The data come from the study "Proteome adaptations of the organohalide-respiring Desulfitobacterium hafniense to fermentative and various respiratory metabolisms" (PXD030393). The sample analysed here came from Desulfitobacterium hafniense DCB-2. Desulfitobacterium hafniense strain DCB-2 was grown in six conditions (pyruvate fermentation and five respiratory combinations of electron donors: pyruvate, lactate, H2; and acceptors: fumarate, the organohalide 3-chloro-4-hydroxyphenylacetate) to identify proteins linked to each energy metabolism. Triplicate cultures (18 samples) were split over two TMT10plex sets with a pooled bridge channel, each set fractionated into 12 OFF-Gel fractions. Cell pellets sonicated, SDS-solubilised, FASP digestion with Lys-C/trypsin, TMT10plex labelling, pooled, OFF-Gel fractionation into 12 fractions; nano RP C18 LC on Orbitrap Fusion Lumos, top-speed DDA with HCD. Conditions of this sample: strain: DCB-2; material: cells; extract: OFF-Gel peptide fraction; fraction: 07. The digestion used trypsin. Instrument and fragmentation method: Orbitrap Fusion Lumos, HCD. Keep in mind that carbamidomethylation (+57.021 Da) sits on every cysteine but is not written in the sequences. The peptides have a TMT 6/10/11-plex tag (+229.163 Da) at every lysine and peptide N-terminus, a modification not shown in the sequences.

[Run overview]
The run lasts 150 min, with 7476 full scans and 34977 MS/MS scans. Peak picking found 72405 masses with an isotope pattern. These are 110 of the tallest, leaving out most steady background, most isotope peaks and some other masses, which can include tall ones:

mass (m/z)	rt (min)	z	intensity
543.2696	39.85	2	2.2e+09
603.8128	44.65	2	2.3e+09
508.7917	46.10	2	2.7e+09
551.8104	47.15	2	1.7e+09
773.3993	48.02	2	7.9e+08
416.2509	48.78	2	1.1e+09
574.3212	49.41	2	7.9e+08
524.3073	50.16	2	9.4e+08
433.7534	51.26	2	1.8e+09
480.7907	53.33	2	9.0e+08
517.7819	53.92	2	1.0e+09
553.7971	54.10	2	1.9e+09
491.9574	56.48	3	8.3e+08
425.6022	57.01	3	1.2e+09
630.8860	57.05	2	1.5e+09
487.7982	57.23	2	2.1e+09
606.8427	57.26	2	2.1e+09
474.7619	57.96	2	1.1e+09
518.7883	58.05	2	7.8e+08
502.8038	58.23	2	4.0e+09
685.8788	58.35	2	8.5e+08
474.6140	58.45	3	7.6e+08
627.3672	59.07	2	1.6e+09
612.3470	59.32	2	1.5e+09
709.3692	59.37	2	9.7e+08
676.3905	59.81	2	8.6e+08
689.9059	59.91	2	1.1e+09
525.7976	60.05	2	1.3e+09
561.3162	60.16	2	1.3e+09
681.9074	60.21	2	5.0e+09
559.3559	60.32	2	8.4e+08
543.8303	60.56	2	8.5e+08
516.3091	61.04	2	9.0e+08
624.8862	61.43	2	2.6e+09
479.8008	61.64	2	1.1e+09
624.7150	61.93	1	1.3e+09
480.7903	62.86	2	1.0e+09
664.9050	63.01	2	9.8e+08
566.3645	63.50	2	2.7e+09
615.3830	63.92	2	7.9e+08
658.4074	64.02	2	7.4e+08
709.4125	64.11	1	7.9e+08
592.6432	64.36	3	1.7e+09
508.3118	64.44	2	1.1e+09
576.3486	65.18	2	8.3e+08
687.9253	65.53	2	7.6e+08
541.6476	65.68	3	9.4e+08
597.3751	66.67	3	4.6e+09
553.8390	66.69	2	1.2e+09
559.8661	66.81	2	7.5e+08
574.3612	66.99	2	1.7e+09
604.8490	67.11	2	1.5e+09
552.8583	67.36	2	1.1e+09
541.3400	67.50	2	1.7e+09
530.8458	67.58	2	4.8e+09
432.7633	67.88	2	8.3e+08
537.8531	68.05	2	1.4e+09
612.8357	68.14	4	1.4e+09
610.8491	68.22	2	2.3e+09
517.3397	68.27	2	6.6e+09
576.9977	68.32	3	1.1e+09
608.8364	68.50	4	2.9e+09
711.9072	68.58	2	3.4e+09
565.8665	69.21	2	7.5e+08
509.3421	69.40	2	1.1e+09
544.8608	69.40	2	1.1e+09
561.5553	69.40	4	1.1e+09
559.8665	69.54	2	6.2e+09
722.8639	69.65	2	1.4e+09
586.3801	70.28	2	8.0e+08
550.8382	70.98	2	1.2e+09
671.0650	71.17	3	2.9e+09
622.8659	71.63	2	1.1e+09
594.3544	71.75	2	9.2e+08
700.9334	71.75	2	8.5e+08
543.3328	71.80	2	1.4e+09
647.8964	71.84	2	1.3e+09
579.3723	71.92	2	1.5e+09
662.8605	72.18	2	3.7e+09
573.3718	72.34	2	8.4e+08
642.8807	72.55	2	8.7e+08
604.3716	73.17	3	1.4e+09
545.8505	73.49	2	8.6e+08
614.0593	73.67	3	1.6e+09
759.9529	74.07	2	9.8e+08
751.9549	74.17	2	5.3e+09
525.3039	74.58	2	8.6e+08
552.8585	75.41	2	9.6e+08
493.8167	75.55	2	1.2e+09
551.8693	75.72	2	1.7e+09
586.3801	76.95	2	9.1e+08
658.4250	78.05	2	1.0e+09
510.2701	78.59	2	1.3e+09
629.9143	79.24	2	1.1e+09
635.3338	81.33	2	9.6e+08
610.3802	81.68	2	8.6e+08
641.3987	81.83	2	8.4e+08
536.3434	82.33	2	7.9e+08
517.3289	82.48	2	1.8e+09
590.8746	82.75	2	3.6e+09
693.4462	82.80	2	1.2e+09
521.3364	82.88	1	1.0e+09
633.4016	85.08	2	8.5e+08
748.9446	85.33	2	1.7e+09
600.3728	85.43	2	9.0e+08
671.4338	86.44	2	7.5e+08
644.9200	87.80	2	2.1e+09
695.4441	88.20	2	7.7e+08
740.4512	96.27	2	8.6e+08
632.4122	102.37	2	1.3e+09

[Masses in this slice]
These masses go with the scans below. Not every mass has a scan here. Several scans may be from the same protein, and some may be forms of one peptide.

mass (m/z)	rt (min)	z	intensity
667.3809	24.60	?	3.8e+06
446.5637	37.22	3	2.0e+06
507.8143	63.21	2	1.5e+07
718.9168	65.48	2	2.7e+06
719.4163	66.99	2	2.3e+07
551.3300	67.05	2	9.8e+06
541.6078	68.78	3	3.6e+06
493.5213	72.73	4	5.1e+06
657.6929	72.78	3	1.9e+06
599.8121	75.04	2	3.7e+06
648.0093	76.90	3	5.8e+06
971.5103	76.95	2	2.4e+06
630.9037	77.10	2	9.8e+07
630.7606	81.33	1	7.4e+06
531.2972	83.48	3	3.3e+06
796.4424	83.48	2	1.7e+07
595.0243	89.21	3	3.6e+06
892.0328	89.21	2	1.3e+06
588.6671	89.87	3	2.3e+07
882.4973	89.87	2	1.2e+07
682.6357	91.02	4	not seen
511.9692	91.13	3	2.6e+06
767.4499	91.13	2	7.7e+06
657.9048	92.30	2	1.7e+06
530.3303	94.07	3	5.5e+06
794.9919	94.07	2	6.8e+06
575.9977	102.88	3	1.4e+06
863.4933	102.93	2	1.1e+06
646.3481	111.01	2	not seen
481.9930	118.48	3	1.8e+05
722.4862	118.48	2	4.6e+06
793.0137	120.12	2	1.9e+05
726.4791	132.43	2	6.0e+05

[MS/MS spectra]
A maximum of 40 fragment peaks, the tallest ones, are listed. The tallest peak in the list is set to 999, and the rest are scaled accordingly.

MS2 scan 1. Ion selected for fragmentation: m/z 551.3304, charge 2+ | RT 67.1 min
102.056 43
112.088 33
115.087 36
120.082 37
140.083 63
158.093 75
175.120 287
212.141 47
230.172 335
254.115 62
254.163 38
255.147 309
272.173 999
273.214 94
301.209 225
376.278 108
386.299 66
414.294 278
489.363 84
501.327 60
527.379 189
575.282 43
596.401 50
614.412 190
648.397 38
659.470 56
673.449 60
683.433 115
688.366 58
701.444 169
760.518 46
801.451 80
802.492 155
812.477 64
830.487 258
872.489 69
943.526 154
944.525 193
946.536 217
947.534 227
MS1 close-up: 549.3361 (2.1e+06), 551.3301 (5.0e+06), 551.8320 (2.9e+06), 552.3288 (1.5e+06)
First choice: ALLSSEPR - confident
Source protein: Stage 0 sporulation protein A homolog (Dhaf_0100, B8FY64)
Peaks accounted for: 175.120 (y1); 272.173 (y2); 575.282 (y5); 688.366 (y6); 801.451 (y7); 301.209 (b1); 414.294 (b2); 527.379 (b3); 614.412 (b4); 701.444 (b5); 830.487 (b6); 158.093 (y1-NH3); 254.163 (y2-H2O); 255.147 (y2-NH3); 596.401 (b4-H2O); 683.433 (b5-H2O); 812.477 (b6-H2O); 273.214 (a1); 386.299 (a2); 673.449 (a5); 802.492 (a6); 102.056 (imm. E); 112.088 (imm. R-NH3); 230.172 (whole tag)

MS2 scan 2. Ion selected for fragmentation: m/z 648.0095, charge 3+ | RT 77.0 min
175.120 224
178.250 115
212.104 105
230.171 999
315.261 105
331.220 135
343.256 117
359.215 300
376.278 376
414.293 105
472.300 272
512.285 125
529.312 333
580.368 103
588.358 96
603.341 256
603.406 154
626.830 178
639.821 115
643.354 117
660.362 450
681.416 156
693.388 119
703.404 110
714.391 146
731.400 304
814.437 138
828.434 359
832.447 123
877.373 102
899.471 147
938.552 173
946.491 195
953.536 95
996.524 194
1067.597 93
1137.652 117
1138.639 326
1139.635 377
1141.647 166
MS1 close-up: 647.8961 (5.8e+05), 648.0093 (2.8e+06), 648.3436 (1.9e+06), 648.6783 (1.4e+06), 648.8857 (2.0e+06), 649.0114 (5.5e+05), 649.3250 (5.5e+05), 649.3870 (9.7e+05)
First choice: ELMGATNPANANPGSIR - confident
Source protein: Nucleoside diphosphate kinase (ndk, B8FZD1)
Peaks accounted for: 175.120 (y1); 529.312 (y5); 643.354 (y6); 714.391 (y7); 828.434 (y8); 899.471 (y9); 996.524 (y10); 359.215 (b1); 472.300 (b2); 603.341 (b3); 660.362 (b4); 731.400 (b5); 832.447 (b6); 946.491 (b7); 512.285 (y5-NH3); 814.437 (b6-H2O); 331.220 (a1); 703.404 (a5); 212.104 (int(NP)); 230.171 (whole tag)

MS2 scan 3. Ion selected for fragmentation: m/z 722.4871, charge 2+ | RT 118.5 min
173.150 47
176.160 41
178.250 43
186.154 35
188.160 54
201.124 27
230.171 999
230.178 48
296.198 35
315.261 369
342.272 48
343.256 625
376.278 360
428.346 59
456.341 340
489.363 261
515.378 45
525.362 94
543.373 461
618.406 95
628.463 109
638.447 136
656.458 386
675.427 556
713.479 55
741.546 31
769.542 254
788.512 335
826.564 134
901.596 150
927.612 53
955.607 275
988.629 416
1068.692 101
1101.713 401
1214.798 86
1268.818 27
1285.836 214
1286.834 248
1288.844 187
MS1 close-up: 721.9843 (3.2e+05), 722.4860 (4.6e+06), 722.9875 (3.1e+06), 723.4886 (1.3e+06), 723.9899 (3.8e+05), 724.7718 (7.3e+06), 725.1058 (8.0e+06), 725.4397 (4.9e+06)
First choice: IISLIGEIK - confident
Source protein: Putative ATP-dependent helicase (Dhaf_4009, B8FT03)
Peaks accounted for: 376.278 (y1); 489.363 (y2); 618.406 (y3); 675.427 (y4); 788.512 (y5); 901.596 (y6); 988.629 (y7); 1101.713 (y8); 343.256 (b1); 456.341 (b2); 543.373 (b3); 656.458 (b4); 769.542 (b5); 826.564 (b6); 955.607 (b7); 1068.692 (b8); 525.362 (b3-H2O); 638.447 (b4-H2O); 315.261 (a1); 428.346 (a2); 515.378 (a3); 628.463 (a4); 741.546 (a5); 927.612 (a7); 713.479 (precursor-H2O(2+)); 201.124 (int(IS)); 230.171 (whole tag)

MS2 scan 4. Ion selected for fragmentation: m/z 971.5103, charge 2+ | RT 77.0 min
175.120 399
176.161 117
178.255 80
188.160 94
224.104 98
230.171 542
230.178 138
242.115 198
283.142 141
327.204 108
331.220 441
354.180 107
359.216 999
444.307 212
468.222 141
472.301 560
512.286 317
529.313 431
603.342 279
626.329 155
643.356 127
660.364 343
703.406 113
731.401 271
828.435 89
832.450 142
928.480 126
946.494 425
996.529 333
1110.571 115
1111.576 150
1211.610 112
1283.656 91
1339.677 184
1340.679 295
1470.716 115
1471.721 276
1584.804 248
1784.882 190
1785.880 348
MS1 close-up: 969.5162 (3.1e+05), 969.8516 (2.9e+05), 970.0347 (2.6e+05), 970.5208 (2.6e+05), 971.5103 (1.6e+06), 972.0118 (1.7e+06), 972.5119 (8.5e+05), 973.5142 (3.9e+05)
Same neutral mass as scan 2, in a different charge state and at about the same time. Recurring here: that scan's b5, b6, b7, y1, y5, y6, y8 and y10.
First choice: ELMGATNPANANPGSIR - confident
Source protein: Nucleoside diphosphate kinase (ndk, B8FZD1)
Peaks accounted for: 175.120 (y1); 529.313 (y5); 643.356 (y6); 828.435 (y8); 996.529 (y10); 1110.571 (y11); 1211.610 (y12); 1339.677 (y14); 1470.716 (y15); 359.216 (b1); 472.301 (b2); 603.342 (b3); 660.364 (b4); 731.401 (b5); 832.450 (b6); 946.494 (b7); 512.286 (y5-NH3); 626.329 (y6-NH3); 928.480 (b7-H2O); 331.220 (a1); 444.307 (a2); 703.406 (a5); 224.104 (int(PGS-H2O)); 242.115 (int(PGS)); 283.142 (int(NPA)); 354.180 (int(PANA)); 468.222 (int(PANAN)); 230.171 (whole tag); 1111.576 (y11 isotope); 1340.679 (y14 isotope)

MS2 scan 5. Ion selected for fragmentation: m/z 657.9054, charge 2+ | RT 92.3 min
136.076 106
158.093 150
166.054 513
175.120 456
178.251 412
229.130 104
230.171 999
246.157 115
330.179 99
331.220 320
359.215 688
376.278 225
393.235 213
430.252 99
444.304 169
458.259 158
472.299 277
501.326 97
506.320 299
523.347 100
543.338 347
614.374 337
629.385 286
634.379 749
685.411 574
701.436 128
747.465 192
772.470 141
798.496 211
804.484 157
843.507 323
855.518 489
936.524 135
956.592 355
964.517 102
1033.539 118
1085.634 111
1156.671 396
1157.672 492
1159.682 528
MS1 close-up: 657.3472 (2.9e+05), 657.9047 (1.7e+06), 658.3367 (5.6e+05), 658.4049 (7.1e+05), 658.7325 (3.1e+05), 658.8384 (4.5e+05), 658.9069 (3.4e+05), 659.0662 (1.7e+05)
First choice: EIAAALGITAR - confident
Source protein: Stage 0 sporulation protein A homolog (Dhaf_0100, B8FY64)
Peaks accounted for: 175.120 (y1); 246.157 (y2); 701.436 (y7); 772.470 (y8); 843.507 (y9); 956.592 (y10); 359.215 (b1); 472.299 (b2); 543.338 (b3); 614.374 (b4); 685.411 (b5); 798.496 (b6); 855.518 (b7); 158.093 (y1-NH3); 229.130 (y2-NH3); 330.179 (y3-NH3); 331.220 (a1); 444.304 (a2); 230.171 (whole tag)

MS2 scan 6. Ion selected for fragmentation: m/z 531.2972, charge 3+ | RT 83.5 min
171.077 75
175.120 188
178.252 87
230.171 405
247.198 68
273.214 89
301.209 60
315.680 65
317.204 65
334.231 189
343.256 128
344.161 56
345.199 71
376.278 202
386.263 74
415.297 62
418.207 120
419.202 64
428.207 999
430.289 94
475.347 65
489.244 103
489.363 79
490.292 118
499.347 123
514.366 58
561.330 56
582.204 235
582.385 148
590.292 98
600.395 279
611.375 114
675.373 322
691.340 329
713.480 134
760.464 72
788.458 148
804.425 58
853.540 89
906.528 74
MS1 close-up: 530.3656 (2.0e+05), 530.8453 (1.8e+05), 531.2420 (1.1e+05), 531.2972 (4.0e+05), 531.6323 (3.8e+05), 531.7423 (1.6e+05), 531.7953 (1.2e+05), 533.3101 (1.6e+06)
First choice: LM(+15.99)ANLITTAGADR - confident
Source protein: Ribose-phosphate pyrophosphokinase (prs, B8FY56)
Peaks accounted for: 175.120 (y1); 418.207 (y4); 489.244 (y5); 590.292 (y6); 691.340 (y7); 804.425 (y8); 343.256 (b1); 490.292 (b2); 561.330 (b3); 675.373 (b4); 788.458 (b5); 344.161 (y3-NH3); 611.375 (b4-CH4SO); 760.464 (a5); 230.171 (whole tag)

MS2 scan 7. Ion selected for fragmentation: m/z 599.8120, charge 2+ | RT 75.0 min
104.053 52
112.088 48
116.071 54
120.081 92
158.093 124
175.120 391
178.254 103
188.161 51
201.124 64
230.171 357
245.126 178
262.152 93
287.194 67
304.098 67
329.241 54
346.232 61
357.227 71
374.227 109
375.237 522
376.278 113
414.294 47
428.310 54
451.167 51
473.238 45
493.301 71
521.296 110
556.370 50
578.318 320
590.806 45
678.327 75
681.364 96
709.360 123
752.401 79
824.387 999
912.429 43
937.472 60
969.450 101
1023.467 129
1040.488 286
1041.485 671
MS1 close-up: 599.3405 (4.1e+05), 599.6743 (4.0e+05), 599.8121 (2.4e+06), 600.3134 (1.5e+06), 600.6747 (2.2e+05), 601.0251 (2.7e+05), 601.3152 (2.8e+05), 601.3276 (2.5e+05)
First choice: GSFGMDISR - confident
Source protein: Nucleoside diphosphate kinase (ndk, B8FZD1)
Peaks accounted for: 175.120 (y1); 262.152 (y2); 375.237 (y3); 678.327 (y6); 912.429 (y8); 287.194 (b1); 374.227 (b2); 521.296 (b3); 578.318 (b4); 709.360 (b5); 824.387 (b6); 937.472 (b7); 158.093 (y1-NH3); 245.126 (y2-NH3); 357.227 (y3-H2O); 473.238 (y4-NH3); 346.232 (a2); 493.301 (a3); 681.364 (a5); 590.806 (precursor-H2O(2+)); 201.124 (int(IS)); 304.098 (int(GMD)); 451.167 (int(FGMD)); 104.053 (imm. M); 112.088 (imm. R-NH3); 120.081 (imm. F); 230.171 (whole tag)

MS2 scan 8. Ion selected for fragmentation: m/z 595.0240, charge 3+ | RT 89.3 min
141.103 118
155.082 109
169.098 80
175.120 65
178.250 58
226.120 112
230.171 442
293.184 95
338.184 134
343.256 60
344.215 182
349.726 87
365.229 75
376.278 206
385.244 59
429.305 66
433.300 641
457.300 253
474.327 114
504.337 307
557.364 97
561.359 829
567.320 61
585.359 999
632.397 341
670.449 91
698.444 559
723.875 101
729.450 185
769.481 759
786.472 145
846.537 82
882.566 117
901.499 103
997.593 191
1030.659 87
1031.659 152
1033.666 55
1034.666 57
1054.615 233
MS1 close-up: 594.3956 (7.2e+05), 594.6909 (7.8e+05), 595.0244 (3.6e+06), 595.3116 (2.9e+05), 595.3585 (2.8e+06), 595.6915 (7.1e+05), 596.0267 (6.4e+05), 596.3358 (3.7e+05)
First choice: NLQIAIDGPAGAGK - confident
Source protein: Cytidylate kinase (cmk, B8G2Q5)
Peaks accounted for: 376.278 (y1); 433.300 (y2); 504.337 (y3); 561.359 (y4); 632.397 (y5); 729.450 (y6); 365.229 (y6(2+)); 786.472 (y7); 901.499 (y8); 344.215 (b1); 457.300 (b2); 585.359 (b3); 698.444 (b4); 769.481 (b5); 882.566 (b6); 997.593 (b7); 1054.615 (b8); 429.305 (a2); 557.364 (a3); 670.449 (a4); 141.103 (int(PA-CO)); 155.082 (int(GP)); 169.098 (int(PA)); 226.120 (int(GPA)); 230.171 (whole tag)

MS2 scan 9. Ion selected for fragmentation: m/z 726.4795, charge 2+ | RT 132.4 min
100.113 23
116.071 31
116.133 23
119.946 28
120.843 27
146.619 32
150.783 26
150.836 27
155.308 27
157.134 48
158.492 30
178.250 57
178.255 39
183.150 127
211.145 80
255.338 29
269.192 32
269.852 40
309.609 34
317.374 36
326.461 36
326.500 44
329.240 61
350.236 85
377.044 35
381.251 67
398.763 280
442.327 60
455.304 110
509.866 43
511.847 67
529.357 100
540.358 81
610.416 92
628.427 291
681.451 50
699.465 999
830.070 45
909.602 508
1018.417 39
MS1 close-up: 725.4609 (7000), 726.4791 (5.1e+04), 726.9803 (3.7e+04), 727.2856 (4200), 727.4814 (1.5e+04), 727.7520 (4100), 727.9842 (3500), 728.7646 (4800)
First choice: VLSVAPLLGAAIV - confident
Source protein: Ribose-phosphate pyrophosphokinase (prs, B8FY56)
Peaks accounted for: 329.240 (b1); 442.327 (b2); 529.357 (b3); 628.427 (b4); 699.465 (b5); 909.602 (b7); 610.416 (b4-H2O); 681.451 (b5-H2O); 183.150 (int(PL-CO)); 211.145 (int(PL)); 381.251 (int(VAPL))

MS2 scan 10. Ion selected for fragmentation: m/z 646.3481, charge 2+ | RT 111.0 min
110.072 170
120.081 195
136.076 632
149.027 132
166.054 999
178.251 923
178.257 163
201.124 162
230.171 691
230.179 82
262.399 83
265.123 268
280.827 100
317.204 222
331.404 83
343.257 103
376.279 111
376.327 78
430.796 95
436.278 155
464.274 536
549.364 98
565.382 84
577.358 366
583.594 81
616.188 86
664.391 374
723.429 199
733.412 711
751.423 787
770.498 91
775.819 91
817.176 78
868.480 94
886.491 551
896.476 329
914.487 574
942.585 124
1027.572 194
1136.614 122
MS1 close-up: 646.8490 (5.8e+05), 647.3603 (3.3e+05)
First choice: SFISSYLVM(+15.99) - confident
Source protein: Putative ATP-dependent helicase (Dhaf_4009, B8FT03)
Peaks accounted for: 166.054 (y1); 265.123 (y2); 317.204 (b1); 464.274 (b2); 577.358 (b3); 664.391 (b4); 751.423 (b5); 914.487 (b6); 1027.572 (b7); 201.124 (y2-CH4SO); 733.412 (b5-H2O); 896.476 (b6-H2O); 436.278 (a2); 549.364 (a3); 723.429 (a5); 886.491 (a6); 120.081 (imm. F); 136.076 (imm. Y); 230.171 (whole tag)

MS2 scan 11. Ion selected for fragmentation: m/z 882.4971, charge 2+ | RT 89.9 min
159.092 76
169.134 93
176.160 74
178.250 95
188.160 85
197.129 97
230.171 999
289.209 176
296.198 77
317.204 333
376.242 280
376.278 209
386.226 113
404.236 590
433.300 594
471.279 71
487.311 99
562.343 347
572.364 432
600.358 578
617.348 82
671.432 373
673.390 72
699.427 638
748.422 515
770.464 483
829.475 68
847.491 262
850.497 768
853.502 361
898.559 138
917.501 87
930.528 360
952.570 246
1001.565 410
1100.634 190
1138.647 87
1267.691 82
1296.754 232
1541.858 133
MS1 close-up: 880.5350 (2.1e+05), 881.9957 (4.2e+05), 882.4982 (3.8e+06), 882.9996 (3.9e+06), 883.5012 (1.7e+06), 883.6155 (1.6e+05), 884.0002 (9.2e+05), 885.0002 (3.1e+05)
First choice: SSPVVAM(+15.99)VWEGK - confident
Source protein: Nucleoside diphosphate kinase (ndk, B8FZD1)
Peaks accounted for: 376.278 (y1); 433.300 (y2); 562.343 (y3); 748.422 (y4); 847.491 (y5); 317.204 (b1); 404.236 (b2); 600.358 (b4); 699.427 (b5); 770.464 (b6); 917.501 (b7); 829.475 (y5-H2O); 930.528 (y6-CH4SO); 1001.565 (y7-CH4SO); 1100.634 (y8-CH4SO); 1296.754 (y10-CH4SO); 386.226 (b2-H2O); 853.502 (b7-CH4SO); 952.570 (b8-CH4SO); 1138.647 (b9-CH4SO); 1267.691 (b10-CH4SO); 289.209 (a1); 376.242 (a2); 572.364 (a4); 671.432 (a5); 850.497 (precursor-CH4SO(2+)); 169.134 (int(PV-CO)); 197.129 (int(PV)); 296.198 (int(PVV)); 159.092 (imm. W); 230.171 (whole tag)

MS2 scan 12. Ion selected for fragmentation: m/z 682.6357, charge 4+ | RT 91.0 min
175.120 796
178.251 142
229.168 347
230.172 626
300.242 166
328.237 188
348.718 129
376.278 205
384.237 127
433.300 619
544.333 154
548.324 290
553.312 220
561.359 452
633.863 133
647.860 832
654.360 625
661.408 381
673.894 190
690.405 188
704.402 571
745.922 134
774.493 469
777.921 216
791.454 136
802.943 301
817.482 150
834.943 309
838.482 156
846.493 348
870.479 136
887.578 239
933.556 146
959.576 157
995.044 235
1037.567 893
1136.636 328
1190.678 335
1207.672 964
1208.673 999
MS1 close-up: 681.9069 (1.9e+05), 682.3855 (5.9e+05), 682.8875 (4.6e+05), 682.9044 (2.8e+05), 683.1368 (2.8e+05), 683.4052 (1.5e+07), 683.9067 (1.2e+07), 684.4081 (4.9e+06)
First choice: RRPEPNVSEIM(+15.99)NVIGDIQGK with an M+1 precursor - probable
Source protein: Ribose-phosphate pyrophosphokinase (prs, B8FY56)
Peaks accounted for: 376.278 (y1); 433.300 (y2); 561.359 (y3); 846.493 (y6); 959.576 (y7); 647.860 (b9(2+)); 704.402 (b10(2+)); 777.921 (b11(2+)); 834.943 (b12(2+)); 544.333 (y3-NH3); 230.172 (whole tag)

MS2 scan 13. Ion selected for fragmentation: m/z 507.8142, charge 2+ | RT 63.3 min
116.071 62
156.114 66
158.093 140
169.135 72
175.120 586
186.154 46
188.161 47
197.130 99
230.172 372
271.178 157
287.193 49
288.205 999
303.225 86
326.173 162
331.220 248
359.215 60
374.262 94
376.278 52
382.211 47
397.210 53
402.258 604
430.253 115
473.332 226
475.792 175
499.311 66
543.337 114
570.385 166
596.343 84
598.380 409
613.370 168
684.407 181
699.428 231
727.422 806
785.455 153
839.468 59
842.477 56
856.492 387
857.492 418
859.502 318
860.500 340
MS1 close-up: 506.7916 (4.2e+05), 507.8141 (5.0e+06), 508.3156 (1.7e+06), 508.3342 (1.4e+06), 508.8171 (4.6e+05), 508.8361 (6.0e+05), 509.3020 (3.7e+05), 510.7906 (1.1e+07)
First choice: TAPVEIR - confident
Source protein: Glutamyl-tRNA reductase (hemA, B8G2M3)
Peaks accounted for: 175.120 (y1); 288.205 (y2); 613.370 (y5); 684.407 (y6); 331.220 (b1); 402.258 (b2); 499.311 (b3); 598.380 (b4); 727.422 (b5); 158.093 (y1-NH3); 271.178 (y2-NH3); 596.343 (y5-NH3); 303.225 (a1); 374.262 (a2); 570.385 (a4); 699.428 (a5); 169.135 (int(PV-CO)); 197.130 (int(PV)); 326.173 (int(PVE)); 397.210 (int(APVE)); 230.172 (whole tag)

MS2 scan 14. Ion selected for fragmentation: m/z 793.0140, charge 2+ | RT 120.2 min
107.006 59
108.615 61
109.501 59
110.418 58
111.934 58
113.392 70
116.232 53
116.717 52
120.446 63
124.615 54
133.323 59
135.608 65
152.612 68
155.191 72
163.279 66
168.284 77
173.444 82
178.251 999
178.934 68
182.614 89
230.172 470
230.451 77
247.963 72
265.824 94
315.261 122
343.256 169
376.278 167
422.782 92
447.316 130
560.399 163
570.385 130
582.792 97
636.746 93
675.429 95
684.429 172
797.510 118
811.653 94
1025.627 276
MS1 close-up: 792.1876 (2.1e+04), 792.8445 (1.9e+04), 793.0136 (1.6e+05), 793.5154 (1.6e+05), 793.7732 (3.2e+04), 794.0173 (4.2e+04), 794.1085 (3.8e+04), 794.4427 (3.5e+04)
First choice: LINNILDLAK - confident
Source protein: Circadian input-output histidine kinase CikA (Dhaf_1284, B8G222)
Peaks accounted for: 376.278 (y1); 447.316 (y2); 560.399 (y3); 675.429 (y4); 343.256 (b1); 570.385 (b3); 684.429 (b4); 797.510 (b5); 1025.627 (b7); 315.261 (a1); 230.172 (whole tag)

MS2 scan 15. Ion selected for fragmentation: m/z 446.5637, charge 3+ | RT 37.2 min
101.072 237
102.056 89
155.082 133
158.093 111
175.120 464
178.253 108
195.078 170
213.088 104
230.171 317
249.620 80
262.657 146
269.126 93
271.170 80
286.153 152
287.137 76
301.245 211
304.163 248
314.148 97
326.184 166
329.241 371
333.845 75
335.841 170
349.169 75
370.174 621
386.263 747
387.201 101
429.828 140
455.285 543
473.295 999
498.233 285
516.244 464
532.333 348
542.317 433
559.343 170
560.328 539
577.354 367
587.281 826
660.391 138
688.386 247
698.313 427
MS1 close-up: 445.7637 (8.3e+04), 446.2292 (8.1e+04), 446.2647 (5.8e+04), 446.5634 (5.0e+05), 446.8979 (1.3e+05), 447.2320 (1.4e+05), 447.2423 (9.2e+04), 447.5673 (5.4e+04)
First choice: not identified

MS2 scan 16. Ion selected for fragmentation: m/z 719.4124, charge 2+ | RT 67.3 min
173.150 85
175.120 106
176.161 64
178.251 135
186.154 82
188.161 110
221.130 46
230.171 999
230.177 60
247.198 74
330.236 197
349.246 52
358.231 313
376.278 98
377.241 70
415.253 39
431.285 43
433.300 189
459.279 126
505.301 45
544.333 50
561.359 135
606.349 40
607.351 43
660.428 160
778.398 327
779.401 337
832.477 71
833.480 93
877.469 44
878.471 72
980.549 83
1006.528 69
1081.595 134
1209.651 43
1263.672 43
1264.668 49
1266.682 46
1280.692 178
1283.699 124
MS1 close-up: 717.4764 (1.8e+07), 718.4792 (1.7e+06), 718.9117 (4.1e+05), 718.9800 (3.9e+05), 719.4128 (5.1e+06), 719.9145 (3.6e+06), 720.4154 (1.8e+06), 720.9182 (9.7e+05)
First choice: QTFGDVQGK - confident
Source protein: Glutamyl-tRNA reductase (hemA, B8G2M3)
Peaks accounted for: 376.278 (y1); 433.300 (y2); 561.359 (y3); 660.428 (y4); 832.477 (y6); 358.231 (b1); 459.279 (b2); 606.349 (b3); 778.398 (b5); 877.469 (b6); 544.333 (y3-NH3); 330.236 (a1); 431.285 (a2); 230.171 (whole tag)

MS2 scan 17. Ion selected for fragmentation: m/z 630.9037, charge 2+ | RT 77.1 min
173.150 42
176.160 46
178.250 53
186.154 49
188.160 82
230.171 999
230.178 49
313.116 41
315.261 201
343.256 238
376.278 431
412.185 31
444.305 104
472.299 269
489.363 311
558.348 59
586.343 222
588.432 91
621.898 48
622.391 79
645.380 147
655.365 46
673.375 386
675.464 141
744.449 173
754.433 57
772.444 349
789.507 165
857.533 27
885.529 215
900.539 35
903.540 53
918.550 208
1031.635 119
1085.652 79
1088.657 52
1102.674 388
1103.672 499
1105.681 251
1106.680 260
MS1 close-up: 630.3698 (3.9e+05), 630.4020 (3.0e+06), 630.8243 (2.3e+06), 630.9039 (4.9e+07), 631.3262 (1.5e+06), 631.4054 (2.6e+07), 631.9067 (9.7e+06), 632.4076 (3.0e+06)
First choice: LENSVIK - confident
Source protein: Ribose-phosphate pyrophosphokinase (prs, B8FY56)
Peaks accounted for: 376.278 (y1); 489.363 (y2); 588.432 (y3); 675.464 (y4); 789.507 (y5); 918.550 (y6); 343.256 (b1); 472.299 (b2); 586.343 (b3); 673.375 (b4); 772.444 (b5); 885.529 (b6); 900.539 (y6-H2O); 655.365 (b4-H2O); 754.433 (b5-H2O); 315.261 (a1); 444.305 (a2); 558.348 (a3); 645.380 (a4); 744.449 (a5); 857.533 (a6); 621.898 (precursor-H2O(2+)); 622.391 (precursor-NH3(2+)); 230.171 (whole tag)

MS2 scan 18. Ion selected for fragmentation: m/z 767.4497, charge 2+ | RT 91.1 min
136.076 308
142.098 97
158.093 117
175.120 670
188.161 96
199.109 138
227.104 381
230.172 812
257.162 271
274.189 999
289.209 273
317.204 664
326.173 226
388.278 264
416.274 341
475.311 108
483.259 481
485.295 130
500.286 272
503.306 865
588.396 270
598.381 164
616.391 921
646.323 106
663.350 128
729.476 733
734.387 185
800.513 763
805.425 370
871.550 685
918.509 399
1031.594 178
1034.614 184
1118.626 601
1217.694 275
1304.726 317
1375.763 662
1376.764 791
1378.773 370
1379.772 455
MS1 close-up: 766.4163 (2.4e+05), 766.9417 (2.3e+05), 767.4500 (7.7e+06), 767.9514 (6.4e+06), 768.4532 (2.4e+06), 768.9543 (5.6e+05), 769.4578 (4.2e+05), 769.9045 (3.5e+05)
First choice: SVSIIAAYPEVR - confident
Source protein: Cytidylate kinase (cmk, B8G2Q5)
Peaks accounted for: 175.120 (y1); 274.189 (y2); 500.286 (y4); 663.350 (y5); 734.387 (y6); 805.425 (y7); 918.509 (y8); 1031.594 (y9); 1118.626 (y10); 1217.694 (y11); 317.204 (b1); 416.274 (b2); 503.306 (b3); 616.391 (b4); 729.476 (b5); 800.513 (b6); 871.550 (b7); 1034.614 (b8); 158.093 (y1-NH3); 257.162 (y2-NH3); 483.259 (y4-NH3); 646.323 (y5-NH3); 485.295 (b3-H2O); 598.381 (b4-H2O); 289.209 (a1); 388.278 (a2); 475.311 (a3); 588.396 (a4); 199.109 (int(PE-CO)); 227.104 (int(PE)); 326.173 (int(PEV)); 136.076 (imm. Y); 230.172 (whole tag)

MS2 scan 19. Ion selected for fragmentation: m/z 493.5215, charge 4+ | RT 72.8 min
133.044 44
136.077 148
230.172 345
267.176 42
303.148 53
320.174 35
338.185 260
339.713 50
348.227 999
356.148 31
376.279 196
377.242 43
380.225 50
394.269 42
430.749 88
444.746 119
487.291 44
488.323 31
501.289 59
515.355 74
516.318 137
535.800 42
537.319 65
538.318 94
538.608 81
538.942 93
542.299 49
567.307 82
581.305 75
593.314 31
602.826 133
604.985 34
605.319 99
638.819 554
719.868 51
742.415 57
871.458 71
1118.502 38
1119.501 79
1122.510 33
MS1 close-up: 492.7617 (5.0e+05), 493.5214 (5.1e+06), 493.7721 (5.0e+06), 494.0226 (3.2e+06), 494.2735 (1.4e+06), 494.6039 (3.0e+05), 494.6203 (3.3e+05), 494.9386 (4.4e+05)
First choice: FRPEELCDYRK - confident
Source protein: Nucleoside diphosphate kinase (ndk, B8FZD1)
Peaks accounted for: 376.279 (y1); 348.227 (y3(2+)); 542.299 (y6(2+)); 719.868 (y9(2+)); 377.242 (b1); 267.176 (b2(2+)); 380.225 (b4(2+)); 444.746 (b5(2+)); 501.289 (b6(2+)); 581.305 (b7(2+)); 638.819 (b8(2+)); 515.355 (y2-NH3); 339.713 (y3-NH3(2+)); 516.318 (b2-NH3); 742.415 (b4-NH3); 871.458 (b5-NH3); 320.174 (int(YR)); 356.148 (int(PEE)); 133.044 (imm. C(cam)); 136.077 (imm. Y); 230.172 (whole tag)

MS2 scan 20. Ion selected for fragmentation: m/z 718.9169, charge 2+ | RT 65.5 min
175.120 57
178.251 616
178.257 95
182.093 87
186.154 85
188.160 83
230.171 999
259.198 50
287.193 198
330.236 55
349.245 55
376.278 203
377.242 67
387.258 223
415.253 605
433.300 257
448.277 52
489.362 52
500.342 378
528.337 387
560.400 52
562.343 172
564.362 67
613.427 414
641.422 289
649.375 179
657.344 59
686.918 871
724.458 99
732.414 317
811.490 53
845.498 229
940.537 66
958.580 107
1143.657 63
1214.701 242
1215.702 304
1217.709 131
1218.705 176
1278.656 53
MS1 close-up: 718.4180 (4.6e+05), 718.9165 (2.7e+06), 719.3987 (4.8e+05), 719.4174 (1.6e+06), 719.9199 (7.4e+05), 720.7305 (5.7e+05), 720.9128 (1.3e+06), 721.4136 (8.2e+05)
First choice: GQIIM(+15.99)SEGK - confident
Source protein: Dihydroorotase, multifunctional complex type (Dhaf_1798, B8FQF4)
Peaks accounted for: 376.278 (y1); 433.300 (y2); 562.343 (y3); 649.375 (y4); 287.193 (b1); 415.253 (b2); 528.337 (b3); 641.422 (b4); 732.414 (y5-CH4SO); 845.498 (y6-CH4SO); 958.580 (y7-CH4SO); 724.458 (b5-CH4SO); 811.490 (b6-CH4SO); 940.537 (b7-CH4SO); 259.198 (a1); 387.258 (a2); 500.342 (a3); 613.427 (a4); 686.918 (precursor-CH4SO(2+)); 230.171 (whole tag)

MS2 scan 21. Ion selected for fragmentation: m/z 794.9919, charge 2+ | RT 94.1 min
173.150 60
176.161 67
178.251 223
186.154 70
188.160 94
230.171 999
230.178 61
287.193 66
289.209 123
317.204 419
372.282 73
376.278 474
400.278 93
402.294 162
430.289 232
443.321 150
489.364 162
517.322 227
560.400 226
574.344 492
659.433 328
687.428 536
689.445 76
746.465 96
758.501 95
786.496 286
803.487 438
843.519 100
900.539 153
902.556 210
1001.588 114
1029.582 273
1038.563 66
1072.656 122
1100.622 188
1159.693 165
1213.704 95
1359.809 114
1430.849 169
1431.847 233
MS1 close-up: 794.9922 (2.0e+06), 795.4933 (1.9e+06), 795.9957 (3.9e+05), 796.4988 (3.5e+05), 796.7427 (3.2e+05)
First choice: SLSGLVGGEALK - confident
Source protein: L-serine dehydratase (Dhaf_3835, B8FS63)
Peaks accounted for: 376.278 (y1); 489.364 (y2); 560.400 (y3); 689.445 (y4); 746.465 (y5); 803.487 (y6); 902.556 (y7); 1072.656 (y9); 1159.693 (y10); 317.204 (b1); 430.289 (b2); 517.322 (b3); 574.344 (b4); 687.428 (b5); 786.496 (b6); 843.519 (b7); 900.539 (b8); 1029.582 (b9); 1100.622 (b10); 1213.704 (b11); 289.209 (a1); 402.294 (a2); 659.433 (a5); 758.501 (a6); 1001.588 (a9); 230.171 (whole tag)

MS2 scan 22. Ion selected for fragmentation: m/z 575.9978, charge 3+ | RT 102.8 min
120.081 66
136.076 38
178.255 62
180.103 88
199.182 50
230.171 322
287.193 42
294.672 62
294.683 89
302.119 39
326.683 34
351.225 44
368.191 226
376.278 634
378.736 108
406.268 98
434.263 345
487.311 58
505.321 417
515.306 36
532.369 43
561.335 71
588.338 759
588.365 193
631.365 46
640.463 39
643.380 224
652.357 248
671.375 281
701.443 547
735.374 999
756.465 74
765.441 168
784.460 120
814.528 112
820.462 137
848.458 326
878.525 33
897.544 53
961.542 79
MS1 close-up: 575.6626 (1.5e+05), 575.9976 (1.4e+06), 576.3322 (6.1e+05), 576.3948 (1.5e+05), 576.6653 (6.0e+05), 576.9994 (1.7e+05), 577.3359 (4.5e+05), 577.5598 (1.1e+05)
First choice: GFPGM(+15.99)ILLM(+15.99)EK - confident
Source protein: 1-acyl-sn-glycerol-3-phosphate acyltransferase (Dhaf_3386, B8G2Q4)
Peaks accounted for: 376.278 (y1); 505.321 (y2); 652.357 (y3); 326.683 (y3(2+)); 765.441 (y4); 878.525 (y5); 287.193 (b1); 434.263 (b2); 588.338 (b4); 735.374 (b5); 848.458 (b6); 961.542 (b7); 487.311 (y2-H2O); 294.683 (y3-CH4SO(2+)); 701.443 (y4-CH4SO); 814.528 (y5-CH4SO); 671.375 (b5-CH4SO); 784.460 (b6-CH4SO); 897.544 (b7-CH4SO); 406.268 (a2); 820.462 (a6); 302.119 (int(PGM(+15.99))); 120.081 (imm. F); 230.171 (whole tag)

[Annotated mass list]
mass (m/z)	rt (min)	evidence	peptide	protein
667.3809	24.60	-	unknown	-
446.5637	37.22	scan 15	unknown	-
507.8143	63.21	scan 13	TAPVEIR	hemA
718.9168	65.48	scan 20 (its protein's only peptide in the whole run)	GQIIM(+15.99)SEGK	Dihydroorotase, multifunctional complex type (B8FQF4) (rests on one peptide)
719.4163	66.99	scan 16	QTFGDVQGK	hemA
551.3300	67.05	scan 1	ALLSSEPR	Stage 0 sporulation protein A homolog (B8FY64)
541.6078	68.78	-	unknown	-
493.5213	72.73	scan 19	FRPEELCDYRK	ndk
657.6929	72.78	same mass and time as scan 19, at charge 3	FRPEELCDYRK	ndk
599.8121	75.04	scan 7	GSFGMDISR	ndk
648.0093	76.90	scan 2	ELMGATNPANANPGSIR	ndk
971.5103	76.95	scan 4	ELMGATNPANANPGSIR	ndk
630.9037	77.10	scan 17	LENSVIK	prs
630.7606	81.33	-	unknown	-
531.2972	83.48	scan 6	LM(+15.99)ANLITTAGADR	prs
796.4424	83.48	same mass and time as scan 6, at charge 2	LM(+15.99)ANLITTAGADR	prs
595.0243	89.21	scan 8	NLQIAIDGPAGAGK	cmk
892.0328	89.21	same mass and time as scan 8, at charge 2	NLQIAIDGPAGAGK	cmk
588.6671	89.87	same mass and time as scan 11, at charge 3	SSPVVAM(+15.99)VWEGK	ndk
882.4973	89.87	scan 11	SSPVVAM(+15.99)VWEGK	ndk
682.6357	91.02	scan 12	RRPEPNVSEIM(+15.99)NVIGDIQGK with an M+1 precursor	prs
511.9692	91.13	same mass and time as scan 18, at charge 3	SVSIIAAYPEVR	cmk
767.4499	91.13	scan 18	SVSIIAAYPEVR	cmk
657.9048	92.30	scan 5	EIAAALGITAR	Stage 0 sporulation protein A homolog (B8FY64)
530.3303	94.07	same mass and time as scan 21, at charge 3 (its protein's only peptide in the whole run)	SLSGLVGGEALK	L-serine dehydratase (B8FS63) (rests on one peptide)
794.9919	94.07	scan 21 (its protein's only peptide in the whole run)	SLSGLVGGEALK	L-serine dehydratase (B8FS63) (rests on one peptide)
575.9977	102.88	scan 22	GFPGM(+15.99)ILLM(+15.99)EK	1-acyl-sn-glycerol-3-phosphate acyltransferase (B8G2Q4)
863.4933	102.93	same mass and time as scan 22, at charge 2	GFPGM(+15.99)ILLM(+15.99)EK	1-acyl-sn-glycerol-3-phosphate acyltransferase (B8G2Q4)
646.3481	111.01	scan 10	SFISSYLVM(+15.99)	Putative ATP-dependent helicase (B8FT03)
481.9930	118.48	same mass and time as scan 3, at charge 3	IISLIGEIK	Putative ATP-dependent helicase (B8FT03)
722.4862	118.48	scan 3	IISLIGEIK	Putative ATP-dependent helicase (B8FT03)
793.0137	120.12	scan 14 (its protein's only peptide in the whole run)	LINNILDLAK	Circadian input-output histidine kinase CikA (B8G222) (rests on one peptide)
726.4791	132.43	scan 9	VLSVAPLLGAAIV	prs

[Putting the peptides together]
- Scans 1 and 5: 2 peptides of Stage 0 sporulation protein A homolog (Dhaf_0100, B8FY64). These scans cover residues 32-39 and 188-198 of its 228 residues.
- Scans 2, 4, 7, 11 and 19: 4 peptides of Nucleoside diphosphate kinase (ndk, B8FZD1). These scans cover residues 67-78, 86-111 and 131-141 of its 149 residues.
- Scans 3 and 10: 2 peptides of Putative ATP-dependent helicase (Dhaf_4009, B8FT03). These scans cover residues 458-466 and 562-570 of its 677 residues.
- Scans 6, 9, 12 and 17: 4 peptides of Ribose-phosphate pyrophosphokinase (prs, B8FY56). These scans cover residues 113-125, 195-214, 261-267 and 288-300 of its 313 residues.
- Scans 8 and 18: 2 peptides of Cytidylate kinase (cmk, B8G2Q5). These scans cover residues 4-17 and 97-108 of its 232 residues.
- Scans 13 and 16: 2 peptides of Glutamyl-tRNA reductase (hemA, B8G2M3). These scans cover residues 12-18 and 175-183 of its 443 residues.